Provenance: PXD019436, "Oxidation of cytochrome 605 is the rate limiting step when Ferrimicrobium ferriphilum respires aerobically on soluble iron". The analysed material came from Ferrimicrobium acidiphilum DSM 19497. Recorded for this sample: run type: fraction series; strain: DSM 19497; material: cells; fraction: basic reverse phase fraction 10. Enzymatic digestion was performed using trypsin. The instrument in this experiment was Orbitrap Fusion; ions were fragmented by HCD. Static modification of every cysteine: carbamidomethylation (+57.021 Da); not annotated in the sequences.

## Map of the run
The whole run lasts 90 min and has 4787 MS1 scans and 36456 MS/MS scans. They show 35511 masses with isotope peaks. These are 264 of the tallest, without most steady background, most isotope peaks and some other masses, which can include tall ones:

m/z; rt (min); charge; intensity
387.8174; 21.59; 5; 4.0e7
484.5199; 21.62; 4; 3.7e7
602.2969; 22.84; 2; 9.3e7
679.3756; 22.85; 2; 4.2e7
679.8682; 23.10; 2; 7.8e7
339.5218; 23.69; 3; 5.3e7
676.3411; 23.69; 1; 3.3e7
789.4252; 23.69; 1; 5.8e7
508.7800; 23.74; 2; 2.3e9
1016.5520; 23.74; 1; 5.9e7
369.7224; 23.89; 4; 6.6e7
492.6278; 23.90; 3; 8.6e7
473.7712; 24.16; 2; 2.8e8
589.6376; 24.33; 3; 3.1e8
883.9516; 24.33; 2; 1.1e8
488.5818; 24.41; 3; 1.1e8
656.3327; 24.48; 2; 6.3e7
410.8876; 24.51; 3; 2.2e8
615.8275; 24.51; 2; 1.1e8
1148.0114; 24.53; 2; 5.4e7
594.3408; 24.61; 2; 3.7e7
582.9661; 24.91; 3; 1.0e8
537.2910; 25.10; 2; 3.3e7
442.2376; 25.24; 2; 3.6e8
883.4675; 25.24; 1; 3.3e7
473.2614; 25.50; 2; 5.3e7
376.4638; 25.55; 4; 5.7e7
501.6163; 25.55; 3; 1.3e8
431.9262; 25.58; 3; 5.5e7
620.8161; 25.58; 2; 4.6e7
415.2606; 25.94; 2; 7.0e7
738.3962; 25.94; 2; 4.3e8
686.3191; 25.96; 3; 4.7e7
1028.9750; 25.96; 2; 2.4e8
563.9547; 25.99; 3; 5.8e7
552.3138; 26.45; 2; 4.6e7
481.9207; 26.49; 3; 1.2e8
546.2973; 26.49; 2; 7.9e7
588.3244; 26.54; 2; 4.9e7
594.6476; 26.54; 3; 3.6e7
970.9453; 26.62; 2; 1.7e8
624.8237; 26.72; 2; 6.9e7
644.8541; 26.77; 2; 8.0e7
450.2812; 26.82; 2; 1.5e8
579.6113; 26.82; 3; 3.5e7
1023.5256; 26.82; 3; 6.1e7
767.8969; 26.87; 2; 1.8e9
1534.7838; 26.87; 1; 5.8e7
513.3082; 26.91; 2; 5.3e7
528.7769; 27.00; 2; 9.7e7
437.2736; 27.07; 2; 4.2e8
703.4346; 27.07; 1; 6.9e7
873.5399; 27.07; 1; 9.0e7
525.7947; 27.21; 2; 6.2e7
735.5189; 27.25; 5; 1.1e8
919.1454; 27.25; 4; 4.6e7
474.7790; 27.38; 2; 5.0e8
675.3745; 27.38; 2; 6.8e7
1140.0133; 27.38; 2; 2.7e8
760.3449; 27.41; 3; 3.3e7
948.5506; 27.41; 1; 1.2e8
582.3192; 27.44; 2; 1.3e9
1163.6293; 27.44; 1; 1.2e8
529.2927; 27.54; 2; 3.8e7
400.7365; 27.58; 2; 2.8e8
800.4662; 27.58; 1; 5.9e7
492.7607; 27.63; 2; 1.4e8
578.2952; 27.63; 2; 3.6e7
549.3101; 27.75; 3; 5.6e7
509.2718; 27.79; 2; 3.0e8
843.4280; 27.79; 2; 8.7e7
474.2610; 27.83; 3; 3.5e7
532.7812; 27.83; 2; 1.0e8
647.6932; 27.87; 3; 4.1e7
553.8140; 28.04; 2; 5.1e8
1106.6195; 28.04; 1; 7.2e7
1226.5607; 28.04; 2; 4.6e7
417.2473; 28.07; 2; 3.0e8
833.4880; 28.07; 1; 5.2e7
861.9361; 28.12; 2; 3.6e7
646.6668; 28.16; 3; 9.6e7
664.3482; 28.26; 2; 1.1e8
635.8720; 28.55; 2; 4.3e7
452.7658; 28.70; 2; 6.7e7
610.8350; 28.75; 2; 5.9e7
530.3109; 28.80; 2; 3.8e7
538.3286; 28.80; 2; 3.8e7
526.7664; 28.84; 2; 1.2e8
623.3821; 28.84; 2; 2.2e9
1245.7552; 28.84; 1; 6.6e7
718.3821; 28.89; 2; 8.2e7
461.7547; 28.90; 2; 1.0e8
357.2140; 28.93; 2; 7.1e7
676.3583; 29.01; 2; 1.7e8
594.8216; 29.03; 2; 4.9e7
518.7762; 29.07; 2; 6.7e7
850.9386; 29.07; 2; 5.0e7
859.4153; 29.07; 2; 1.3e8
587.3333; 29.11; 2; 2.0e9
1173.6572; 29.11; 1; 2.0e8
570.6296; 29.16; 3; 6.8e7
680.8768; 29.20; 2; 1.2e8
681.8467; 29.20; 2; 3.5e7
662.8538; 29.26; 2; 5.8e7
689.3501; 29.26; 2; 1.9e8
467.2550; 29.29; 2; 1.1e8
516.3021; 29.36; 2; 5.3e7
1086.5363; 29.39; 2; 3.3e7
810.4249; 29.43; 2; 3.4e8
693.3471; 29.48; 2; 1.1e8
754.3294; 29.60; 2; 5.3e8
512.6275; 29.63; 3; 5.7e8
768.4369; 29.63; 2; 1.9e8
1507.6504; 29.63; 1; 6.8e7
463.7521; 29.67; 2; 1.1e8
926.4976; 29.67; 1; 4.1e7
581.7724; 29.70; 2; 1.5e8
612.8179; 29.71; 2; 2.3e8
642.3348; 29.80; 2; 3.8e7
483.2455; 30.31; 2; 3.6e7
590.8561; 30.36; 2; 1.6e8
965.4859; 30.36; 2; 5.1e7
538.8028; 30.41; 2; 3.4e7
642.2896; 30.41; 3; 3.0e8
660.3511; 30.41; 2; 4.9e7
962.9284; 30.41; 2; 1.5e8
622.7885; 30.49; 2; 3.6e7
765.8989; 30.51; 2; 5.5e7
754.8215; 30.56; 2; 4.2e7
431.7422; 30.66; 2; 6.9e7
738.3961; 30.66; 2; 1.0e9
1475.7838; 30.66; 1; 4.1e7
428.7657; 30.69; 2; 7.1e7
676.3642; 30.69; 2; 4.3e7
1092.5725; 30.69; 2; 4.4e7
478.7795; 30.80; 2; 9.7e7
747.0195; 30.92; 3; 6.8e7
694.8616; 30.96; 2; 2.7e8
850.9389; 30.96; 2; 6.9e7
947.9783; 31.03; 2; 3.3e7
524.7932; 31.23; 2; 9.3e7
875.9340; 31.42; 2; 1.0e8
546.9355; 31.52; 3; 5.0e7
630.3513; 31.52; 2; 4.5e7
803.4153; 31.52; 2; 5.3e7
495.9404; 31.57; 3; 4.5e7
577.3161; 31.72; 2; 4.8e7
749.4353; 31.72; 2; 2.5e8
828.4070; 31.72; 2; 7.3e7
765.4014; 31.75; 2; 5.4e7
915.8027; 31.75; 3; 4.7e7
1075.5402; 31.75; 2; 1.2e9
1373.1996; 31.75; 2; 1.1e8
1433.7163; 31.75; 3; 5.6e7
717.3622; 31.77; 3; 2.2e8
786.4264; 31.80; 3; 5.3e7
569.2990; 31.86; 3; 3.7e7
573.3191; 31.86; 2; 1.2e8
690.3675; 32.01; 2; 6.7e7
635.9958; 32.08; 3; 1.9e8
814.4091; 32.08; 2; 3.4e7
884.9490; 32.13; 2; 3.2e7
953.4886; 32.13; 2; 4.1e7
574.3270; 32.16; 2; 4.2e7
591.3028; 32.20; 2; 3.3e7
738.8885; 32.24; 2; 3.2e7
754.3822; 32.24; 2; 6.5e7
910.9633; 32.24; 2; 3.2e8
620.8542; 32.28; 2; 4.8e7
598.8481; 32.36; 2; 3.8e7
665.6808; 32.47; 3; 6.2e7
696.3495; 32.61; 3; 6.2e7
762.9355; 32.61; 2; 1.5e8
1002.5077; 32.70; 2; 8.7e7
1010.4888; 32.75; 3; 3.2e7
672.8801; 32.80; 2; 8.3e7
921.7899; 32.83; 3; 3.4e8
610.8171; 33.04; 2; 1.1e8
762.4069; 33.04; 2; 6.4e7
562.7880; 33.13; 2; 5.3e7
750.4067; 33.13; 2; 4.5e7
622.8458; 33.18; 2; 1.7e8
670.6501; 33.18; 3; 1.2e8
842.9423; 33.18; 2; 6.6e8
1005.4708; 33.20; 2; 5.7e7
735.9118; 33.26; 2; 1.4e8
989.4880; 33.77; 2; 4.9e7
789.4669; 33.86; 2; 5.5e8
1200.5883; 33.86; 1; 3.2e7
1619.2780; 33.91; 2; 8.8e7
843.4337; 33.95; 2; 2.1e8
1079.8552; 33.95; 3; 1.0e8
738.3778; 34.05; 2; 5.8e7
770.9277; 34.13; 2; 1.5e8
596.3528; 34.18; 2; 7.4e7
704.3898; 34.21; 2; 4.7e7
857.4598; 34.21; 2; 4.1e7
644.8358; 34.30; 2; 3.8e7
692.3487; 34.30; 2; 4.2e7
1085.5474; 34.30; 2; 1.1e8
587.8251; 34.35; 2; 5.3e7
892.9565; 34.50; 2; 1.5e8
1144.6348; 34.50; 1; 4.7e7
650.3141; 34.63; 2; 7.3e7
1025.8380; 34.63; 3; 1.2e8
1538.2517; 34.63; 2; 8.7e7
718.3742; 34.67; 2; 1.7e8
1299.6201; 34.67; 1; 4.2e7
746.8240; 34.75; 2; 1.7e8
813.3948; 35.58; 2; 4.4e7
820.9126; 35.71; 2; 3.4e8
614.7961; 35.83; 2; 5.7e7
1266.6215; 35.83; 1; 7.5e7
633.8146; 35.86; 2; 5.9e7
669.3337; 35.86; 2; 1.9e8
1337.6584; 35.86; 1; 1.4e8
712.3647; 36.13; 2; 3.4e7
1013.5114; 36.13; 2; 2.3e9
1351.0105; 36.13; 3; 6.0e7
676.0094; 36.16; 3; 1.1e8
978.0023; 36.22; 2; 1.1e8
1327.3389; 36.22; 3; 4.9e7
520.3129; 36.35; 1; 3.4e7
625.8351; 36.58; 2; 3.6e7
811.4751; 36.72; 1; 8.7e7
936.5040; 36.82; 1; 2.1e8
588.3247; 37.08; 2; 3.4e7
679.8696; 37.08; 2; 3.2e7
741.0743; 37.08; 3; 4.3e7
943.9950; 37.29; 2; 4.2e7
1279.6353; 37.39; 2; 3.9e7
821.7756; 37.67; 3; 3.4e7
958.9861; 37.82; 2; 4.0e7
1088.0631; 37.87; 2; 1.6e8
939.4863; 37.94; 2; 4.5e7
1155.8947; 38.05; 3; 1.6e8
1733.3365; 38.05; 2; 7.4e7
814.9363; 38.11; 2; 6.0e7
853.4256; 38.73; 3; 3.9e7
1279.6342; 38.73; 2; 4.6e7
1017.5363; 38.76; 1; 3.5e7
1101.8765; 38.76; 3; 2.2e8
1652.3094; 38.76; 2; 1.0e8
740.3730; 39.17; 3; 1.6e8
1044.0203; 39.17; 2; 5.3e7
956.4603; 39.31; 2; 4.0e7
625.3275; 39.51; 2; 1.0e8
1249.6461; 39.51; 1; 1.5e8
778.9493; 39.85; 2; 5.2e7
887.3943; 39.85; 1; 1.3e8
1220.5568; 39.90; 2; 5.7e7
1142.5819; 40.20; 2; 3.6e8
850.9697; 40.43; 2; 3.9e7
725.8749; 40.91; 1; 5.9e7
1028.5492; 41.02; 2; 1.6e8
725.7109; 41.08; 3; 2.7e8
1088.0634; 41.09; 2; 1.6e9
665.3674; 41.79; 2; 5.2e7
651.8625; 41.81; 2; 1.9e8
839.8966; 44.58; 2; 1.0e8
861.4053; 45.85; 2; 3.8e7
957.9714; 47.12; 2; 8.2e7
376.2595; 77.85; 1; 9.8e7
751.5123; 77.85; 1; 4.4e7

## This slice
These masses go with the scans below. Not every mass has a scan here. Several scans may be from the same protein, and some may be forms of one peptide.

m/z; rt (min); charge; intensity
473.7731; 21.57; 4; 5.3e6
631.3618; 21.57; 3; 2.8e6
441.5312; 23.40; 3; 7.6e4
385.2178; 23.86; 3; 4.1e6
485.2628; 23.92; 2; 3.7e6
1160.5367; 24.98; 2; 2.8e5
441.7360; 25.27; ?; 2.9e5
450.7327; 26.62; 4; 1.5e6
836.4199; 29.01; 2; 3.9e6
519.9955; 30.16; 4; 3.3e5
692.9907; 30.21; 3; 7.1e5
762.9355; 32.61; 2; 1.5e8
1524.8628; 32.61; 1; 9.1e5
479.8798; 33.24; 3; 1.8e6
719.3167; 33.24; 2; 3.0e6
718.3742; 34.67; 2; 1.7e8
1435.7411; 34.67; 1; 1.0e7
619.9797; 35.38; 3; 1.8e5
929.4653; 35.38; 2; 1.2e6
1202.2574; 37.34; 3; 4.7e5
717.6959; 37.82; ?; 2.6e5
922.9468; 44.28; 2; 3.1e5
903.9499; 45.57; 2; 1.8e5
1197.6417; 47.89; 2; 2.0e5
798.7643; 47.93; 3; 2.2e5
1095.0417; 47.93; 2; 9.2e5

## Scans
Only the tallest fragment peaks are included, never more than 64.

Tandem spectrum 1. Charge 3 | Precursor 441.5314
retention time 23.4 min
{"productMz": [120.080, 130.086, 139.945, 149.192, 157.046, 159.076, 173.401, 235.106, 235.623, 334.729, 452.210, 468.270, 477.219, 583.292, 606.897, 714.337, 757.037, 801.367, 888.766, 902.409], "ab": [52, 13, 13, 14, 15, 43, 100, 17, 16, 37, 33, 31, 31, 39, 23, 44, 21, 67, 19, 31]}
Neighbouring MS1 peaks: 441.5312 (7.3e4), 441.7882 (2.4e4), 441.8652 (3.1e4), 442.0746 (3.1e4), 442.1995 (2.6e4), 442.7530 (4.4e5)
Plausible peptides:
#1 DAFSTSMDGHVR [90%]
Fragment ions: 120.08 = Imm-F | 159.08 = a2 | 235.11 = int FS | 468.27 = y4 | 583.29 = y5 | 714.34 = y6 | 801.37 = y7 | 902.41 = y8

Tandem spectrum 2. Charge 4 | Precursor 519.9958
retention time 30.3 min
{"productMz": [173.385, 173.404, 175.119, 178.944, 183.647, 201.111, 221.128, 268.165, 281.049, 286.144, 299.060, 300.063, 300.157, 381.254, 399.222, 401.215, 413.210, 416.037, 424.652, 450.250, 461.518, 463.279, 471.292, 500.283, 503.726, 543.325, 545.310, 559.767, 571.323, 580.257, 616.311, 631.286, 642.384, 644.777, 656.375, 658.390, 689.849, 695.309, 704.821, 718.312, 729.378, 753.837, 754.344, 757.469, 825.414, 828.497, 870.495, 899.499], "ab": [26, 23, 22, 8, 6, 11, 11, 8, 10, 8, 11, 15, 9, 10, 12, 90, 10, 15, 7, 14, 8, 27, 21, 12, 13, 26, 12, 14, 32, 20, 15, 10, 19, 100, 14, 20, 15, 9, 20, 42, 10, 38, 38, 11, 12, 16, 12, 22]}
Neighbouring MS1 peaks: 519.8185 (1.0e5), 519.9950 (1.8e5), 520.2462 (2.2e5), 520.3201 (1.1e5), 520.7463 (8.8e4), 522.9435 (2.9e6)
Plausible peptides:
#1 M[Oxidation]DFVHHGTFAEFAAVPER [90%]
Fragment ions: 175.12 = y1 | 201.11 = y3++ | 268.17 = int AVP | 401.22 = y3 | 500.28 = y4 | 571.32 = y5 | 580.26 = b10++ | 644.78 = b11++ | 718.31 = b12++ | 753.84 = b13++ | 754.34 = b13++ isotope | 825.41 = y15-H2O++

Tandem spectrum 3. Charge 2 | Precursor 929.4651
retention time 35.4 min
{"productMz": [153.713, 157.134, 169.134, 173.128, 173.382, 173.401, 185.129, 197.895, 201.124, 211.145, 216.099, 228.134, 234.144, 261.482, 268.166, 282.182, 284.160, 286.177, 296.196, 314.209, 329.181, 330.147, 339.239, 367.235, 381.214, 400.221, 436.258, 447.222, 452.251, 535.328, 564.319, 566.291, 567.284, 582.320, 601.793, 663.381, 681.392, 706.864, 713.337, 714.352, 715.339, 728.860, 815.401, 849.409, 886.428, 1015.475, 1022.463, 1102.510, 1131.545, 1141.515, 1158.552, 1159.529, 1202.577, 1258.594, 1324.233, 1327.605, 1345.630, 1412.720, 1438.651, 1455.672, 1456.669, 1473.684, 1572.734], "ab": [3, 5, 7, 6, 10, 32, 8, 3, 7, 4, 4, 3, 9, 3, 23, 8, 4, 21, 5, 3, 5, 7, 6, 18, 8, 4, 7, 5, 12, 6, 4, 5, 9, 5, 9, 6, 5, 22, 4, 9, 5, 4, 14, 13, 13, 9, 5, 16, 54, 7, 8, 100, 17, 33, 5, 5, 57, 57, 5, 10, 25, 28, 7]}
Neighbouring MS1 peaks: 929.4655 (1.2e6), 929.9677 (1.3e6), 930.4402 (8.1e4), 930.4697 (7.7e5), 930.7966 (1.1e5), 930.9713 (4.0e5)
Plausible peptides:
#1 ALTVQSVGSQ[Deamidated]ATFN[Deamidated]AFSK [99%]
Fragment ions: 157.13 = a2 | 173.13 = int TV-CO | 185.13 = b2 | 201.12 = int TV | 216.10 = int QS | 228.13 = int VQ | 234.14 = y2 | 268.17 = b3-H2O | 286.18 = b3 | 296.20 = int LTV-H2O | 314.21 = int LTV | 329.18 = int TVQ | 367.24 = b4-H2O | 381.21 = y3 | 452.25 = y4 | 567.28 = y5 | 582.32 = b6-H2O | 681.39 = b7-H2O | 714.35 = y6 | 815.40 = y7 | 886.43 = y8 | 1015.48 = y9 | 1102.51 = y10 | 1141.52 = y11-H2O | 1159.53 = y11 | 1258.59 = y12 | 1327.61 = y13-H2O | 1345.63 = y13 | 1455.67 = y14-H2O | 1456.67 = y14-NH3 | 1473.68 = y14 | 1572.73 = y15

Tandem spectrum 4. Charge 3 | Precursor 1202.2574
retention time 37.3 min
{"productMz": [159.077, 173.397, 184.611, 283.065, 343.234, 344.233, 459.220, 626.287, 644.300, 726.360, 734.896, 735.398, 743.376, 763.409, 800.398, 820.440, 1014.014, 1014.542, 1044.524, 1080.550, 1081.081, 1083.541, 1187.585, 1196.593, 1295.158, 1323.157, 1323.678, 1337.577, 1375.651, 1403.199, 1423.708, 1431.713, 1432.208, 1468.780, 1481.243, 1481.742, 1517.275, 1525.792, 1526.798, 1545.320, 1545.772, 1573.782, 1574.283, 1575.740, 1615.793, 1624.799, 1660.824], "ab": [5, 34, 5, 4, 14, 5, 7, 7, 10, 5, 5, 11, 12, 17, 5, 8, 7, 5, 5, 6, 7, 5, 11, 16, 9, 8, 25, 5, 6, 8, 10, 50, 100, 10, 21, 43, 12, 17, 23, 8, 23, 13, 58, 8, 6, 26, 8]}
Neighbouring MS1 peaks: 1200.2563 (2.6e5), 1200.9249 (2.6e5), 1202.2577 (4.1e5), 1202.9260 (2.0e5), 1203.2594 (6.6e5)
Plausible peptides:
#1 ASQATGGAVGCGTISQYQ[Deamidated]Q[Deamidated]VLGPNYTHAVETLPVK [30%]
#2 ASQATGGAVGCGTISQ[Deamidated]YQQ[Deamidated]VLGPNYTHAVETLPVK [25%]
#3 ASQATGGAVGCGTISQ[Deamidated]YQ[Deamidated]QVLGPNYTHAVETLPVK [25%]
#4 other [20%]
Too few site-determining ions to place the modification firmly.
Fragment ions, taking the likeliest candidate: 159.08 = b2 | 343.23 = y3 | 459.22 = b5 | 626.29 = b8-H2O | 644.30 = b8 | 734.90 = y13++ | 743.38 = b9 | 763.41 = y14++ | 800.40 = b10 | 1187.59 = y21++ | 1196.59 = precursor-NH3+++ | 1403.20 = y25++ | 1431.71 = y26++ | 1432.21 = y26++ isotope | 1468.78 = y13 | 1481.24 = y27++ | 1481.74 = y27++ isotope | 1525.79 = y14 | 1526.80 = y14 isotope | 1573.78 = y30++ | 1615.79 = y31-NH3++

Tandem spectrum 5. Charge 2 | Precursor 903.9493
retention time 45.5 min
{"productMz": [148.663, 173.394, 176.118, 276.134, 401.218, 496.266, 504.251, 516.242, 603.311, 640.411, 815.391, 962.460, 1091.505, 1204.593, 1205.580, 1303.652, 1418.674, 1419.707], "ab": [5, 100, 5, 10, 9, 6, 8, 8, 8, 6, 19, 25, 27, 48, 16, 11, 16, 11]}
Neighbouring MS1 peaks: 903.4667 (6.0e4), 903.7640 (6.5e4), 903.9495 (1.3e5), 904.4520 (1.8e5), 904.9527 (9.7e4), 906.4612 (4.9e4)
Plausible peptides:
#1 FGALDVLEFGELDRPE [99%]
Fragment ions: 276.13 = b3 | 401.22 = y3 | 504.25 = b5 | 516.24 = y4 | 603.31 = b6 | 815.39 = y7 | 962.46 = y8 | 1091.51 = y9 | 1204.59 = y10 | 1303.65 = y11 | 1418.67 = y12

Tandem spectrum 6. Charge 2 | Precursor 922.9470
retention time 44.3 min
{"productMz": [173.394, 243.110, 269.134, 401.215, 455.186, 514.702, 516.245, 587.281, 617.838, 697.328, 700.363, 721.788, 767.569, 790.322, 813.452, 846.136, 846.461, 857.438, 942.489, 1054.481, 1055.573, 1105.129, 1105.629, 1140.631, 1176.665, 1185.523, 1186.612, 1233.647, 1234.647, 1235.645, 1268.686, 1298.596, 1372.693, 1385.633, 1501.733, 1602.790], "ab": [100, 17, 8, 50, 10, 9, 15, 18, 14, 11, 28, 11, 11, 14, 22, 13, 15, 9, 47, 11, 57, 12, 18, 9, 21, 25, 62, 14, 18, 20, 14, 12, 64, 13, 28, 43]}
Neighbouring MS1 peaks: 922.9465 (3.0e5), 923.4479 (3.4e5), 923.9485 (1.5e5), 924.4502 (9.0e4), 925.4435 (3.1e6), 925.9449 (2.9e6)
Plausible peptides:
#1 NQTEWMLEILADPER [99%]
Fragment ions: 243.11 = b2 | 401.22 = y3 | 455.19 = b4-H2O | 516.25 = y4 | 587.28 = y5 | 700.36 = y6 | 790.32 = b6 | 813.45 = y7 | 942.49 = y8 | 1055.57 = y9 | 1186.61 = y10 | 1372.69 = y11 | 1501.73 = y12 | 1602.79 = y13

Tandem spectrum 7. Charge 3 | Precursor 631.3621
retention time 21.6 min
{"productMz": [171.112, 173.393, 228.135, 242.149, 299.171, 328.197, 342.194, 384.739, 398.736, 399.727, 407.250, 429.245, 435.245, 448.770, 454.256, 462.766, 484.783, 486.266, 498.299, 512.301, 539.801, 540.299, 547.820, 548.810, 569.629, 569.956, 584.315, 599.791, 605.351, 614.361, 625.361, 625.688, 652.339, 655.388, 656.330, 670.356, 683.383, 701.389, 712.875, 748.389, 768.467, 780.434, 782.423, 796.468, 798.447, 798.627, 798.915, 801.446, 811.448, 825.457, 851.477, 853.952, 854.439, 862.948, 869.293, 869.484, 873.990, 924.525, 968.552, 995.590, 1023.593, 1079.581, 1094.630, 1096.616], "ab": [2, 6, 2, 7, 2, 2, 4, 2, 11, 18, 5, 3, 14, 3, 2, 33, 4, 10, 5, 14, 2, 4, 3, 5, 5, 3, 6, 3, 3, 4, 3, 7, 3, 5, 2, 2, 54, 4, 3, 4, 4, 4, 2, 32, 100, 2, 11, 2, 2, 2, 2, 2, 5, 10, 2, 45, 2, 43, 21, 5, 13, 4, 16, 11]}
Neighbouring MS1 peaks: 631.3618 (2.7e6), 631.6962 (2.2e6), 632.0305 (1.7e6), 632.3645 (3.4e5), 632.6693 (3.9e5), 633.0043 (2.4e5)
Plausible peptides:
#1 VRDVGGVIQVAPSKGPGQK [99%]
Fragment ions: 171.11 = int VA | 228.14 = int QV | 242.15 = int IQ | 299.17 = y6-NH3++ | 342.19 = b7++ | 398.74 = b8++ | 399.73 = y8++ | 429.25 = y4 | 435.25 = y9++ | 454.26 = b9-NH3++ | 462.77 = b9++ | 484.78 = y10++ | 486.27 = y5 | 512.30 = b10++ | 539.80 = y11-H2O++ | 540.30 = y11-NH3++ | 547.82 = b11++ | 548.81 = y11++ | 584.32 = b6 | 605.35 = y12++ | 614.36 = y6 | 625.36 = precursor-H2O+++ | 625.69 = precursor-NH3+++ | 655.39 = a7 | 683.38 = b7 | 701.39 = y7 | 768.47 = a8 | 780.43 = y8-H2O | 796.47 = b8 | 798.45 = y8 | 851.48 = y9-H2O | 869.48 = y9 | 924.53 = b9 | 968.55 = y10 | 1023.59 = b10 | 1079.58 = y11-NH3 | 1094.63 = b11 | 1096.62 = y11

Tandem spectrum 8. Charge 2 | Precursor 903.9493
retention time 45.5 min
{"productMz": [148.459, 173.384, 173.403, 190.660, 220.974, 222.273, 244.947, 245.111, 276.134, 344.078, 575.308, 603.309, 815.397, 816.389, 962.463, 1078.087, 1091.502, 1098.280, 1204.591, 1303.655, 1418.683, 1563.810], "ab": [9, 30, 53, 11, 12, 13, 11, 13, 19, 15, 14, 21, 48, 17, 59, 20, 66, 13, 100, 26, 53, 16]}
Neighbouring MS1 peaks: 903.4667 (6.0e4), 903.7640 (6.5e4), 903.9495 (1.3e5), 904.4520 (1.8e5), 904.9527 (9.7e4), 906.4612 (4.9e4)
Same precursor as scan 5 and at about the same time. Recurring here: scan 5's b3, b6, y7, y8, y9, y10, y11 and y12.
Plausible peptides:
#1 FGALDVLEFGELDRPE [99%]
Fragment ions: 245.11 = y2 | 276.13 = b3 | 603.31 = b6 | 815.40 = y7 | 962.46 = y8 | 1091.50 = y9 | 1204.59 = y10 | 1303.66 = y11 | 1418.68 = y12

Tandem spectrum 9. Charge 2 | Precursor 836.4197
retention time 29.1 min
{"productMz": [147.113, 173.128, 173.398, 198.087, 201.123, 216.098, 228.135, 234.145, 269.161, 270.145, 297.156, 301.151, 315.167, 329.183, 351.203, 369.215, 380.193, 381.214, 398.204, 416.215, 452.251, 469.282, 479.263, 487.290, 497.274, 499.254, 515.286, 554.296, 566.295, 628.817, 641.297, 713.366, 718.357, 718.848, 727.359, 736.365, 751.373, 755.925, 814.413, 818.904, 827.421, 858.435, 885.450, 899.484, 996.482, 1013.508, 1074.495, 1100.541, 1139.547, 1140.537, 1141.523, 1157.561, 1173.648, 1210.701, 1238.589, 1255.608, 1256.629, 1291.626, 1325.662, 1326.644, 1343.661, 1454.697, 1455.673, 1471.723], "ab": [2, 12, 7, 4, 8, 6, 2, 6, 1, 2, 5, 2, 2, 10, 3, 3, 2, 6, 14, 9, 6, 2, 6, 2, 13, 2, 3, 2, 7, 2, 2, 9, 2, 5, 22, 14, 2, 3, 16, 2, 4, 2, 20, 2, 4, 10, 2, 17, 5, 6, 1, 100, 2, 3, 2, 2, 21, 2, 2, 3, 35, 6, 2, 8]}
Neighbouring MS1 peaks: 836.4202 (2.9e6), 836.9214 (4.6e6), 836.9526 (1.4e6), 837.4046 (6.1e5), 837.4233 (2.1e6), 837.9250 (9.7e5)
Against scan 3, the neutral mass is about 186.09 Da lighter. Recurring here: scan 3's y2, y3 and y4.
Plausible peptides:
#1 TVQSVGSQATFNAFSK [99%]
Fragment ions: 147.11 = y1 | 173.13 = a2 | 198.09 = int QS-H2O | 201.12 = b2 | 216.10 = int QS | 228.14 = int VQ | 234.15 = y2 | 297.16 = int VQS-H2O | 301.15 = int QAT | 315.17 = int VQS | 329.18 = b3 | 381.21 = y3 | 398.20 = b4-H2O | 416.22 = b4 | 452.25 = y4 | 487.29 = a5 | 497.27 = b5-H2O | 515.29 = b5 | 554.30 = b6-H2O | 566.30 = y5 | 628.82 = y12++ | 713.37 = y6 | 727.36 = y14-H2O++ | 736.37 = y14++ | 814.41 = y7 | 827.42 = precursor-H2O++ | 858.44 = b9 | 885.45 = y8 | 996.48 = y9-NH3 | 1013.51 = y9 | 1100.54 = y10 | 1139.55 = y11-H2O | 1140.54 = y11-NH3 | 1157.56 = y11 | 1256.63 = y12 | 1291.63 = b13 | 1325.66 = y13-H2O | 1326.64 = y13-NH3 | 1343.66 = y13 | 1454.70 = y14-NH3 | 1471.72 = y14

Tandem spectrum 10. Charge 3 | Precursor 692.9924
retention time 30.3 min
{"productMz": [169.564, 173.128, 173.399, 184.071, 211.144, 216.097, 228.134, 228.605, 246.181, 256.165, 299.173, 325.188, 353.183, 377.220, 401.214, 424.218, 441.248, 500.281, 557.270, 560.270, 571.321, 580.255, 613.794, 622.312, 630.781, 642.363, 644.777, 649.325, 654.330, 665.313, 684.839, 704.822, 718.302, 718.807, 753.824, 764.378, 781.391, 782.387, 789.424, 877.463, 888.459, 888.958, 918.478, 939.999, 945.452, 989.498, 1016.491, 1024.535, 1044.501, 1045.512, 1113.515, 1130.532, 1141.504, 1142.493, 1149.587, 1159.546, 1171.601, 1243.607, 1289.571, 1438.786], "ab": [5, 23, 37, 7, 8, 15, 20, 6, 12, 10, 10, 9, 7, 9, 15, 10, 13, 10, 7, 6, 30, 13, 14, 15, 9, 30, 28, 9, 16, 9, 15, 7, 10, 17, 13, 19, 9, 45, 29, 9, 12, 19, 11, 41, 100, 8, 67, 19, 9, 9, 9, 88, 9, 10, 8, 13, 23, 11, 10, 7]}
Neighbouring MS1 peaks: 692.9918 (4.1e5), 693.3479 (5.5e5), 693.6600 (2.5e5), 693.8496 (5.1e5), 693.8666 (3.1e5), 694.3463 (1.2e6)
The same neutral mass as scan 2, at another charge and at about the same time. Recurring here: scan 2's b10++, b11++, b12++, b13++, y3, y4 and y5.
Plausible peptides:
#1 M[Oxidation]DFVHHGTFAEFAAVPER [90%]
Fragment ions: 401.21 = y3 | 500.28 = y4 | 560.27 = y10-NH3++ | 571.32 = y5 | 580.26 = b10++ | 642.36 = y6 | 644.78 = b11++ | 718.30 = b12++ | 718.81 = b12++ isotope | 753.82 = b13++ | 789.42 = y7 | 918.48 = y8 | 989.50 = y9 | 1141.50 = b10-H2O

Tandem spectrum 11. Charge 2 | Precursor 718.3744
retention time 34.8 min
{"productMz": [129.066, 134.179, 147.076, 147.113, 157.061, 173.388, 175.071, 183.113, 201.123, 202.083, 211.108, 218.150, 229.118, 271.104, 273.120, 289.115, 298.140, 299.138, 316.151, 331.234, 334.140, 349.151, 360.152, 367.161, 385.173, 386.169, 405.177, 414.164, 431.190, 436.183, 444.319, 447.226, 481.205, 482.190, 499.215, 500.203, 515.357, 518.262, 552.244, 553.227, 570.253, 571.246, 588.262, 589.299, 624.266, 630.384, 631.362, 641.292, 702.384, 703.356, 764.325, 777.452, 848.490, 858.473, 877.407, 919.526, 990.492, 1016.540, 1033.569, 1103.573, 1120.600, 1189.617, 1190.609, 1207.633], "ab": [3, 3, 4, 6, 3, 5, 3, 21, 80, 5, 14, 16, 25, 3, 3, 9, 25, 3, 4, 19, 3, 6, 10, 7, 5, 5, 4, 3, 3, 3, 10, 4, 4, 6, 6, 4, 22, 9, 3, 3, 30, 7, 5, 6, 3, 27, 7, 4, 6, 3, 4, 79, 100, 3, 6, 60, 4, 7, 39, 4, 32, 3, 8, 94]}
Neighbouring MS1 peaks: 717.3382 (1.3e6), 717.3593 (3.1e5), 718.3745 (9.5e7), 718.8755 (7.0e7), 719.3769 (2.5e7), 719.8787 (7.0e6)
Plausible peptides:
#1 EVSSNAAFDALLAK [99%]
Fragment ions: 147.08 = int SS-CO | 147.11 = y1 | 157.06 = int SS-H2O | 175.07 = int SS | 201.12 = a2 | 202.08 = int SN | 211.11 = b2-H2O | 218.15 = y2 | 229.12 = b2 | 271.10 = int SSN-H2O | 273.12 = int SNA | 289.12 = int SSN | 298.14 = b3-H2O | 316.15 = b3 | 331.23 = y3 | 334.14 = int AFD | 360.15 = int SSNA | 385.17 = b4-H2O | 405.18 = int AAFD | 444.32 = y4 | 447.23 = int FDAL | 499.22 = b5-H2O | 500.20 = b5-NH3 | 515.36 = y5 | 570.25 = b6-H2O | 588.26 = b6 | 630.38 = y6 | 641.29 = b7-H2O | 777.45 = y7 | 848.49 = y8 | 919.53 = y9 | 1016.54 = y10-NH3 | 1033.57 = y10 | 1103.57 = y11-NH3 | 1120.60 = y11 | 1189.62 = y12-H2O | 1190.61 = y12-NH3 | 1207.63 = y12

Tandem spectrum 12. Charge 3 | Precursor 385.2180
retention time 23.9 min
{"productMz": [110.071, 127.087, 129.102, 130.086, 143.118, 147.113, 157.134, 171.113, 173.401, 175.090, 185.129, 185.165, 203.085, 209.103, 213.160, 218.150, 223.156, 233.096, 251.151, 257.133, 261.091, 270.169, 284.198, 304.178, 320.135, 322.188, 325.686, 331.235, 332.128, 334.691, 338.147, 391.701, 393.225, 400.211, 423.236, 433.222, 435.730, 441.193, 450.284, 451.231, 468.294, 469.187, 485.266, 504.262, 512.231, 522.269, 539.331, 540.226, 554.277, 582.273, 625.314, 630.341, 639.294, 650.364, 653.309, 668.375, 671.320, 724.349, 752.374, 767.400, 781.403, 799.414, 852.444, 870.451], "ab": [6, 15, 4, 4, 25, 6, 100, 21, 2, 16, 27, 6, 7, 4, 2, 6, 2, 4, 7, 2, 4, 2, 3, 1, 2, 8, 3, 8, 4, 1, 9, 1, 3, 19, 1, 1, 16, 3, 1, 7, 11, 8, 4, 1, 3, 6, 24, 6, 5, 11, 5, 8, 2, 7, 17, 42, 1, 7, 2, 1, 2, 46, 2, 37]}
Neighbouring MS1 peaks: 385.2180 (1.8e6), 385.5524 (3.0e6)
Plausible peptides:
#1 AIVAMEAHLAK [99%]
Fragment ions: 110.07 = Imm-H | 129.10 = y1-H2O | 130.09 = y1-NH3 | 143.12 = int VA-CO | 147.11 = y1 | 157.13 = a2 | 171.11 = int VA | 175.09 = int AM-CO | 185.13 = b2 | 185.17 = int IV-CO | 203.09 = int AM | 209.10 = int AH | 213.16 = int IV | 218.15 = y2 | 223.16 = int HL-CO | 233.10 = int ME-CO | 251.15 = int HL | 261.09 = int ME | 270.17 = y5++ | 284.20 = b3 | 320.14 = int EAH-H2O | 322.19 = int AHL | 325.69 = y6-H2O++ | 331.24 = y3 | 332.13 = int AME | 334.69 = y6++ | 338.15 = int EAH | 391.70 = y7-NH3++ | 393.23 = int AHLA | 400.21 = y7++ | 435.73 = y8++ | 450.28 = y4-H2O | 451.23 = int EAHL | 468.29 = y4 | 469.19 = int MEAH | 485.27 = y9++ | 539.33 = y5 | 650.36 = y6-H2O | 668.38 = y6 | 781.40 = y7-H2O | 799.41 = y7 | 852.44 = y8-H2O | 870.45 = y8

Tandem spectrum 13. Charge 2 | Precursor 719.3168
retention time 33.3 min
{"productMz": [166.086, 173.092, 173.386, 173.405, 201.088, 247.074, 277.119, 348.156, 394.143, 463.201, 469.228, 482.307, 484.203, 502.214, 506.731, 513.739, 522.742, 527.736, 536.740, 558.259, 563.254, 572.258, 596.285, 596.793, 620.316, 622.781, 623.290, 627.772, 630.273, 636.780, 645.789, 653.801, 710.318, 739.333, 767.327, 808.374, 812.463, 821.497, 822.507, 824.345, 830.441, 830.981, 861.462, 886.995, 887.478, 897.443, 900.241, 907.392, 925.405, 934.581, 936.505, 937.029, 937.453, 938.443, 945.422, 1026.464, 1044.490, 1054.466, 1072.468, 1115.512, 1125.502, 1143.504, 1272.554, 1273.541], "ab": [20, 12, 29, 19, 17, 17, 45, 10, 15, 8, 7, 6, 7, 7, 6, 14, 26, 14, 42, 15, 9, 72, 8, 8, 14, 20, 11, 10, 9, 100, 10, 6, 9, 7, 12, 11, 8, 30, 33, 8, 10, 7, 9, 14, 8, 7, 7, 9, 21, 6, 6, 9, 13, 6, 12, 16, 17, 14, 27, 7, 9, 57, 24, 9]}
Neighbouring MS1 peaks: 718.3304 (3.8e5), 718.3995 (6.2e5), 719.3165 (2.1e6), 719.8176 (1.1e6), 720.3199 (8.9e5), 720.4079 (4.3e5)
Plausible peptides:
#1 MDFVHHGTFAEF [99%]
Fragment ions: 166.09 = y1 | 173.09 = int AE-CO | 201.09 = int AE | 247.07 = b2 | 277.12 = y2-H2O | 348.16 = y3-H2O | 394.14 = b3 | 463.20 = b8++ | 513.74 = y9-H2O++ | 522.74 = y9++ | 527.74 = b9-H2O++ | 536.74 = b9++ | 563.25 = b10-H2O++ | 572.26 = b10++ | 596.29 = y10++ | 627.77 = b11-H2O++ | 630.27 = b5 | 636.78 = b11++ | 653.80 = y11++ | 710.32 = precursor-H2O++ | 739.33 = a6 | 767.33 = b6 | 808.37 = y7 | 824.35 = b7 | 907.39 = b8-H2O | 925.41 = b8 | 945.42 = y8 | 1026.46 = y9-H2O | 1044.49 = y9 | 1054.47 = b9-H2O | 1072.47 = b9 | 1115.51 = a10 | 1125.50 = b10-H2O | 1143.50 = b10 | 1272.55 = b11

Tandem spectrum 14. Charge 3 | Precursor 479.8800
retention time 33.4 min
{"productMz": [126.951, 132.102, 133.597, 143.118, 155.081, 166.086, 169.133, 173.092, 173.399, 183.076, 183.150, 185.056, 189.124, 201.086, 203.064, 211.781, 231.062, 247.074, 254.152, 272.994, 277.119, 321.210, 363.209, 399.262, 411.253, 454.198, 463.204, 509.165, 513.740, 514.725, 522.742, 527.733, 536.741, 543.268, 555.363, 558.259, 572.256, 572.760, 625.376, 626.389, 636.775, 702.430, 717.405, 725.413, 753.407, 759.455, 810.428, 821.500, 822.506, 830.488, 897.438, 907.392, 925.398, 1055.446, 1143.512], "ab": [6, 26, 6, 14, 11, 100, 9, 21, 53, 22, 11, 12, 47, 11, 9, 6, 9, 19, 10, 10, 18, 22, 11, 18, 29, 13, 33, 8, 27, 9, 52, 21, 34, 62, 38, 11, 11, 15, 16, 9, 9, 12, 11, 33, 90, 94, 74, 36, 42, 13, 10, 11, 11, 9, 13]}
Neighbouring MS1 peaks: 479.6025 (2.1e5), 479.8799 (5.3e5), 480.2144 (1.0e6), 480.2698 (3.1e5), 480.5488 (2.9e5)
Same neutral mass as scan 13, at another charge and at about the same time. Recurring here: scan 13's b8, b8++, b9++, b10, b10++, b11++, y1 and y9++.
Plausible peptides:
#1 MDFVHHGTFAEF [99%]
Fragment ions: 166.09 = y1 | 247.07 = b2 | 277.12 = y2-H2O | 454.20 = b8-H2O++ | 463.20 = b8++ | 513.74 = y9-H2O++ | 522.74 = y9++ | 527.73 = b9-H2O++ | 536.74 = b9++ | 572.26 = b10++ | 572.76 = b10++ isotope | 636.78 = b11++ | 907.39 = b8-H2O | 925.40 = b8 | 1143.51 = b10

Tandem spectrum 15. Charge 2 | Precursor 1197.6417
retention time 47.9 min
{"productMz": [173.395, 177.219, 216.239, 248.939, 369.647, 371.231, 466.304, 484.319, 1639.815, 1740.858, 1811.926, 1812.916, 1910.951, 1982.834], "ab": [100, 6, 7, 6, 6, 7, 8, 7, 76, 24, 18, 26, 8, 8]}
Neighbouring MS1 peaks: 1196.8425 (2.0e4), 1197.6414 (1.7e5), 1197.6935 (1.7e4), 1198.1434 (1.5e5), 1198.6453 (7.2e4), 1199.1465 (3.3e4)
Plausible peptides:
#1 SVALLVATPEETPIEEALDLAGR [60%]
#2 other [40%]
Fragment ions: 371.23 = b4 | 466.30 = b5-H2O | 484.32 = b5 | 1639.82 = y15 | 1740.86 = y16 | 1811.93 = y17 | 1812.92 = y17 isotope | 1910.95 = y18

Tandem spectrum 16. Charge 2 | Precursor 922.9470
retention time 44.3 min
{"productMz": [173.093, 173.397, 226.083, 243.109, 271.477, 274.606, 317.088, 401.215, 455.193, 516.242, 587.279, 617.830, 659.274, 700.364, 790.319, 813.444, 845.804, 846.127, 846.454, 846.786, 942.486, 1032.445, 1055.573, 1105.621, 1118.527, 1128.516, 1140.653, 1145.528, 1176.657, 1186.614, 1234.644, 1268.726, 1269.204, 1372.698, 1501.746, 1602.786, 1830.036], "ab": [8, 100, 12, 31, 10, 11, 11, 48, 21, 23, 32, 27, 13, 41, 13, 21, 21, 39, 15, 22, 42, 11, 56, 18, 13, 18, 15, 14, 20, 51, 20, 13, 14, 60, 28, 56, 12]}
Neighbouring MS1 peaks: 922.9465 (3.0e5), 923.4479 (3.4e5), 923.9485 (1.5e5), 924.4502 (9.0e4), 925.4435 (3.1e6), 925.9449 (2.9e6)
The same precursor as scan 6 and at about the same time. The peaks in common include scan 6's y6, y7, y8, y9, y10, y11, y12 and y13.
Plausible peptides:
#1 NQTEWMLEILADPER [99%]
Fragment ions: 226.08 = b2-NH3 | 243.11 = b2 | 401.22 = y3 | 455.19 = b4-H2O | 516.24 = y4 | 587.28 = y5 | 659.27 = b5 | 700.36 = y6 | 790.32 = b6 | 813.44 = y7 | 942.49 = y8 | 1032.45 = b8 | 1055.57 = y9 | 1145.53 = b9 | 1186.61 = y10 | 1372.70 = y11 | 1501.75 = y12 | 1602.79 = y13

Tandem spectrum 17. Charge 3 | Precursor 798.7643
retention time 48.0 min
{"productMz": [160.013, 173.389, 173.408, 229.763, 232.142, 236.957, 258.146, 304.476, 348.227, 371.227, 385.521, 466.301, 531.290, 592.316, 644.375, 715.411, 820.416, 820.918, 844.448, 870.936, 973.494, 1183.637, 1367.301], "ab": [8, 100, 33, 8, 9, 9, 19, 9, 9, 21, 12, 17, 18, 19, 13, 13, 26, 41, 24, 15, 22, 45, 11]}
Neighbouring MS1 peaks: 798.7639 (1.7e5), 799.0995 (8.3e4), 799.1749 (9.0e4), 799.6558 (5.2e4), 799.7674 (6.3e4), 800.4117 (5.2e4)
Plausible peptides:
#1 SVALLVATPEETPIEEALDLAGR [99%]
Fragment ions: 232.14 = y2 | 258.15 = b3 | 371.23 = b4 | 466.30 = b5-H2O | 531.29 = y5 | 592.32 = y11++ | 644.38 = y6 | 715.41 = y7 | 820.42 = y15++ | 820.92 = y15++ isotope | 844.45 = y8 | 870.94 = y16++ | 973.49 = y9 | 1183.64 = y11

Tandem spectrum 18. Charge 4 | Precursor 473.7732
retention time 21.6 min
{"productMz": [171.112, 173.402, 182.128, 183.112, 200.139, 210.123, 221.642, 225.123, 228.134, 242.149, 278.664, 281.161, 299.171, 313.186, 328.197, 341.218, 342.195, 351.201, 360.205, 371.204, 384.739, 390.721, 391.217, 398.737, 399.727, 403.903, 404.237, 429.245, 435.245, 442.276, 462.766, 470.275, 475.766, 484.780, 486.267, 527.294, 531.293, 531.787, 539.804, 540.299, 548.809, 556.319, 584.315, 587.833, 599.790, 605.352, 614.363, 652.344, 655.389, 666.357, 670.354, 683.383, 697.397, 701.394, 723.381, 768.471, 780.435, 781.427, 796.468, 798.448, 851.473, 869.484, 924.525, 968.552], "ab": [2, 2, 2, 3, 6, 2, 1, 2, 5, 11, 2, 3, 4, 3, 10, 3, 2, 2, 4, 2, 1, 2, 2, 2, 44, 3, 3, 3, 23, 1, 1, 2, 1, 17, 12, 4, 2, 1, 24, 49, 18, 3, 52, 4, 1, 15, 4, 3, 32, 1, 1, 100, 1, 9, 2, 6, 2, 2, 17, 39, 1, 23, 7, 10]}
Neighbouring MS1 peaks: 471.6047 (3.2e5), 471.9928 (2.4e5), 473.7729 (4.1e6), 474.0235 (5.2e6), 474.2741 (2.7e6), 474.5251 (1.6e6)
The same neutral mass as scan 7, at another charge and at about the same time. Shared peaks include that scan's y8, y8++, y9, y9++, y10, y10++, y11++ and y12++.
Plausible peptides:
#1 VRDVGGVIQVAPSKGPGQK [99%]
Fragment ions: 171.11 = int VA | 200.14 = int QV-CO | 228.13 = int QV | 242.15 = int IQ | 299.17 = y6-NH3++ | 313.19 = int PSK | 341.22 = int VIQ | 342.20 = b7++ | 351.20 = y7++ | 371.20 = b3 | 390.72 = y8-H2O++ | 391.22 = y8-NH3++ | 398.74 = b8++ | 399.73 = y8++ | 403.90 = y12+++ | 404.24 = y12+++ isotope | 429.25 = y4 | 435.25 = y9++ | 442.28 = a4 | 462.77 = b9++ | 470.28 = b4 | 484.78 = y10++ | 486.27 = y5 | 527.29 = b5 | 539.80 = y11-H2O++ | 540.30 = y11-NH3++ | 548.81 = y11++ | 556.32 = a6 | 584.32 = b6 | 587.83 = b12-NH3++ | 605.35 = y12++ | 614.36 = y6 | 655.39 = a7 | 666.36 = b7-NH3 | 683.38 = b7 | 701.39 = y7 | 768.47 = a8 | 780.44 = y8-H2O | 781.43 = y8-NH3 | 796.47 = b8 | 798.45 = y8 | 851.47 = y9-H2O | 869.48 = y9 | 924.53 = b9 | 968.55 = y10

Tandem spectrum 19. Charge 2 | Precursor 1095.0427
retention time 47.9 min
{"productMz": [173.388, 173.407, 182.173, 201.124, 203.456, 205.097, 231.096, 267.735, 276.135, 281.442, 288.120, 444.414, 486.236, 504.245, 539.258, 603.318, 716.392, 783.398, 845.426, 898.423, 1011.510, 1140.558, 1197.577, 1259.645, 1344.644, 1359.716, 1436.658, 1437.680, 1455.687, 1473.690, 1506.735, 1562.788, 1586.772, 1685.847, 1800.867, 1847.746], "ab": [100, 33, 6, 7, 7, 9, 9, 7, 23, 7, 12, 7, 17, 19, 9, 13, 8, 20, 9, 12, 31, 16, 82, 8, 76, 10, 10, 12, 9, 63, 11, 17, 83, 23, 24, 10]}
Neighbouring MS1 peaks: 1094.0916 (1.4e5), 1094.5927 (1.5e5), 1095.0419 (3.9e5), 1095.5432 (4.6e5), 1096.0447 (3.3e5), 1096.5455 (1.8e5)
Relative to scan 5, this peptide measures about 382.19 Da heavier. The peaks in common include that scan's b3, b5 and b6. Moved by the same mass: that scan's y3 to 783.40 (y7 here), y4 to 898.42 (y8 here), y7 to 1197.58 (y11 here), y8 to 1344.64 (y12 here), y9 to 1473.69 (y13 here).
Plausible peptides:
#1 FGALDVLEFGELDRPELGPD [99%]
Fragment ions: 205.10 = b2 | 231.10 = y2 | 276.14 = b3 | 288.12 = y3 | 486.24 = b5-H2O | 504.25 = b5 | 603.32 = b6 | 716.39 = b7 | 783.40 = y7 | 898.42 = y8 | 1011.51 = y9 | 1140.56 = y10 | 1197.58 = y11 | 1344.64 = y12 | 1455.69 = y13-H2O | 1473.69 = y13 | 1562.79 = b14 | 1586.77 = y14 | 1685.85 = y15 | 1800.87 = y16

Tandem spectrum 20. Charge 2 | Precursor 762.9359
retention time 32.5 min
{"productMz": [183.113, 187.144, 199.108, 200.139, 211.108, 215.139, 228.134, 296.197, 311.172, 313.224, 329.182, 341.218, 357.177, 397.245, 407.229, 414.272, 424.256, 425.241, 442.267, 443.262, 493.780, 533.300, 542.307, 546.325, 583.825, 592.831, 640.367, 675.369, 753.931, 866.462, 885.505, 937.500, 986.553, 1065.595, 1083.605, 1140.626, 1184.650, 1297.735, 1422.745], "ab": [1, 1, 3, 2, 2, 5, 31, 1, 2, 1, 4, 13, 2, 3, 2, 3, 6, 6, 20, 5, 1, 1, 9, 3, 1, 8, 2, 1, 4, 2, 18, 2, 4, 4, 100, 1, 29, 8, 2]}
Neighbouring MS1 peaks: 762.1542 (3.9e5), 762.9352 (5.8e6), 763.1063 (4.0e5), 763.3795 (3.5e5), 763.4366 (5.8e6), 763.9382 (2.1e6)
Plausible peptides:
#1 LNITPTPLESQLAK [99%]
Fragment ions: 187.14 = int IT-CO | 199.11 = int TP | 200.14 = a2 | 211.11 = b2-NH3 | 215.14 = int IT | 228.13 = b2 | 311.17 = int NIT-H2O | 313.22 = a3 | 329.18 = int NIT | 341.22 = b3 | 414.27 = a4 | 424.26 = b4-H2O | 425.24 = b4-NH3 | 442.27 = b4 | 493.78 = y9++ | 533.30 = y10-H2O++ | 542.31 = y10++ | 546.33 = y5 | 583.83 = y11-H2O++ | 592.83 = y11++ | 640.37 = b6 | 675.37 = y6 | 753.93 = precursor-H2O++ | 885.51 = y8 | 986.55 = y9 | 1065.60 = y10-H2O | 1083.61 = y10 | 1184.65 = y11 | 1297.74 = y12

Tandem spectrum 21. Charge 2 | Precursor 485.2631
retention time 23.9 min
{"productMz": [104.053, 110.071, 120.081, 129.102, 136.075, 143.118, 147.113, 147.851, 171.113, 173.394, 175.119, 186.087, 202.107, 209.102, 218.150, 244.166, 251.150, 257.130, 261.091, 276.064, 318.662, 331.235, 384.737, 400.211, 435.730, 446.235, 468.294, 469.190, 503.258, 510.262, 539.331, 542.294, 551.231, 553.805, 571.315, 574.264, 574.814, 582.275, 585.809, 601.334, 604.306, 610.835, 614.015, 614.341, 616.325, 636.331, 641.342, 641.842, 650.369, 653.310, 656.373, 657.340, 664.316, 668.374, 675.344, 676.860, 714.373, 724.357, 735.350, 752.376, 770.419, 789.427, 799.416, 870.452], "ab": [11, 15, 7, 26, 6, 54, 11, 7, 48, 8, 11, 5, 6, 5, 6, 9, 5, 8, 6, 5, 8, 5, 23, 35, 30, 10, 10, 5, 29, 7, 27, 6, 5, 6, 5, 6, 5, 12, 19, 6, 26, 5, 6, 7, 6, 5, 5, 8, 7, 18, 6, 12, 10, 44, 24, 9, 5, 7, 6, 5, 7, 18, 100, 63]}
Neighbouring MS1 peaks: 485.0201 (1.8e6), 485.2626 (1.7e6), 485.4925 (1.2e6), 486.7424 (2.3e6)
Relative to scan 12, this peptide measures about 184.12 Da lighter. Recurring here: that scan's y3, y4, y5, y6, y7, y7++, y8 and y8++.
Plausible peptides:
#1 VAMEAHLAK [99%]
Fragment ions: 104.05 = Imm-M | 110.07 = Imm-H | 129.10 = y1-H2O | 143.12 = a2 | 147.11 = y1 | 171.11 = b2 | 209.10 = int AH | 218.15 = y2 | 251.15 = int HL | 261.09 = int ME | 331.24 = y3 | 400.21 = y7++ | 435.73 = y8++ | 468.29 = y4 | 469.19 = int MEAH | 539.33 = y5 | 650.37 = y6-H2O | 668.37 = y6 | 752.38 = b7 | 799.42 = y7 | 870.45 = y8

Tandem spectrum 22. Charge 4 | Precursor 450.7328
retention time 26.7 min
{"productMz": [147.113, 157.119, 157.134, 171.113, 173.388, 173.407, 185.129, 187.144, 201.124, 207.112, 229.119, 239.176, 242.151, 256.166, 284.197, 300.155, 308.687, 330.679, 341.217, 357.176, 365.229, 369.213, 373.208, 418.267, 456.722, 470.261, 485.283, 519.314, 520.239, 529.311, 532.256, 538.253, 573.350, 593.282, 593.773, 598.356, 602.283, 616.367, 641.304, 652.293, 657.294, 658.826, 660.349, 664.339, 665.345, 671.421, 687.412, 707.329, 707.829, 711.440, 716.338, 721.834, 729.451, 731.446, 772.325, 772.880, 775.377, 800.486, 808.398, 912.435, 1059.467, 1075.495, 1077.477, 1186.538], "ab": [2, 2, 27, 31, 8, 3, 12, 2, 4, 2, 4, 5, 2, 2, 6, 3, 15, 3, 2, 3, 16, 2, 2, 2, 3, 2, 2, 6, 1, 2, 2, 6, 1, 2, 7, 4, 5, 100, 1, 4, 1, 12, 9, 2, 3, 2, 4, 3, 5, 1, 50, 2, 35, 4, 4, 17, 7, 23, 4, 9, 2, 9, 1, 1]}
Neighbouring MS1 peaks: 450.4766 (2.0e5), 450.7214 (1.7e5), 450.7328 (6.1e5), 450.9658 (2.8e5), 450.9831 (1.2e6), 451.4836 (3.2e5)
Plausible peptides:
#1 LAAIDLQYHDMRPEK [99%]
Fragment ions: 147.11 = y1 | 157.13 = a2 | 185.13 = b2 | 256.17 = b3 | 300.16 = int AID | 330.68 = y5++ | 357.18 = int DLQ | 373.21 = y3 | 456.72 = y7++ | 470.26 = int IDLQ | 520.24 = int DLQY | 529.31 = y4 | 538.25 = y8++ | 593.28 = y9-H2O++ | 593.77 = y9-NH3++ | 602.28 = y9++ | 658.83 = y10++ | 660.35 = y5 | 707.33 = y11-H2O++ | 707.83 = y11-NH3++ | 716.34 = y11++ | 772.88 = y12++ | 775.38 = y6 | 808.40 = y13++ | 912.44 = y7 | 1075.50 = y8 | 1186.54 = y9-NH3
Apparently also in the isolation window: VALPTGLTK, 2+, precursor 450.28. Ions: 171.11 = b2 | 284.20 = b3 | 418.27 = y4 | 519.31 = y5 | 616.37 = y6 | 729.45 = y7 | 800.49 = y8

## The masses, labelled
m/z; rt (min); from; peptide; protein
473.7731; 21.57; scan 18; VRDVGGVIQVAPSKGPGQK; prsA
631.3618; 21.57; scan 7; VRDVGGVIQVAPSKGPGQK; prsA
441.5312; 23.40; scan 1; DAFSTSMDGHVR; Zinc-type alcohol dehydrogenase-like protein (A0A0D8FTQ5)
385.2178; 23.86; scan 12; AIVAMEAHLAK; prsA
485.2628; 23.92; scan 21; VAMEAHLAK; prsA
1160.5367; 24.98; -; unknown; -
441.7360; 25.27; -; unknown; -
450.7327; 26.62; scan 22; LAAIDLQYHDMRPEK; dop
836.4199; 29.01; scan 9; TVQSVGSQATFNAFSK; prsA
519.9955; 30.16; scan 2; M[Oxidation]DFVHHGTFAEFAAVPER; Zinc-type alcohol dehydrogenase-like protein (A0A0D8FTQ5)
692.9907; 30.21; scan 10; M[Oxidation]DFVHHGTFAEFAAVPER; Zinc-type alcohol dehydrogenase-like protein (A0A0D8FTQ5)
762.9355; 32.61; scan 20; LNITPTPLESQLAK; prsA
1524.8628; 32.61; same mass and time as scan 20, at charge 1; LNITPTPLESQLAK; prsA
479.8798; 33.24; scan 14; MDFVHHGTFAEF; Zinc-type alcohol dehydrogenase-like protein (A0A0D8FTQ5)
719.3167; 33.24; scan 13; MDFVHHGTFAEF; Zinc-type alcohol dehydrogenase-like protein (A0A0D8FTQ5)
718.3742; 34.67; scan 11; EVSSNAAFDALLAK; prsA
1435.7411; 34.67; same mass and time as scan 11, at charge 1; EVSSNAAFDALLAK; prsA
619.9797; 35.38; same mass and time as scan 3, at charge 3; ALTVQSVGSQ[Deamidated]ATFN[Deamidated]AFSK; prsA
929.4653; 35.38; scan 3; ALTVQSVGSQ[Deamidated]ATFN[Deamidated]AFSK; prsA
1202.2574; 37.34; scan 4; ASQATGGAVGCGTISQYQ[Deamidated]Q[Deamidated]VLGPNYTHAVETLPVK (only a guess); prsA, if the peptide is right
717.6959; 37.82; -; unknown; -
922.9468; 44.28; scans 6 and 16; NQTEWMLEILADPER; arsA3
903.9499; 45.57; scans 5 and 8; FGALDVLEFGELDRPE; Zinc-type alcohol dehydrogenase-like protein (A0A0D8FTQ5)
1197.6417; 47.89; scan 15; SVALLVATPEETPIEEALDLAGR (uncertain); arsA3, if the peptide is right
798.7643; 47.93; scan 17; SVALLVATPEETPIEEALDLAGR; arsA3
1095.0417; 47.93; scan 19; FGALDVLEFGELDRPELGPD; Zinc-type alcohol dehydrogenase-like protein (A0A0D8FTQ5)

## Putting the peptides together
- Scans 1, 2, 5, 8, 10, 13, 14 and 19: 5 peptides of Zinc-type alcohol dehydrogenase-like protein (FEAC_15920, A0A0D8FTQ5). These scans cover residues 9-28, 93-110 and 286-297 of its 307 residues.
- Scans 3, 7, 9, 11, 12, 18, 20 and 21: 7 peptides of Foldase protein PrsA (prsA, A0A0D8FUV8). These scans cover residues 45-58, 96-127, 139-149 and 309-327 of its 339 residues. Scan 4 may belong here too.
- Scans 6, 16 and 17: 2 peptides of Arsenical pump-driving ATPase (arsA3, A0A0D8FSW4). These scans cover residues 166-203 of its 308 residues. Scan 15 may belong here too.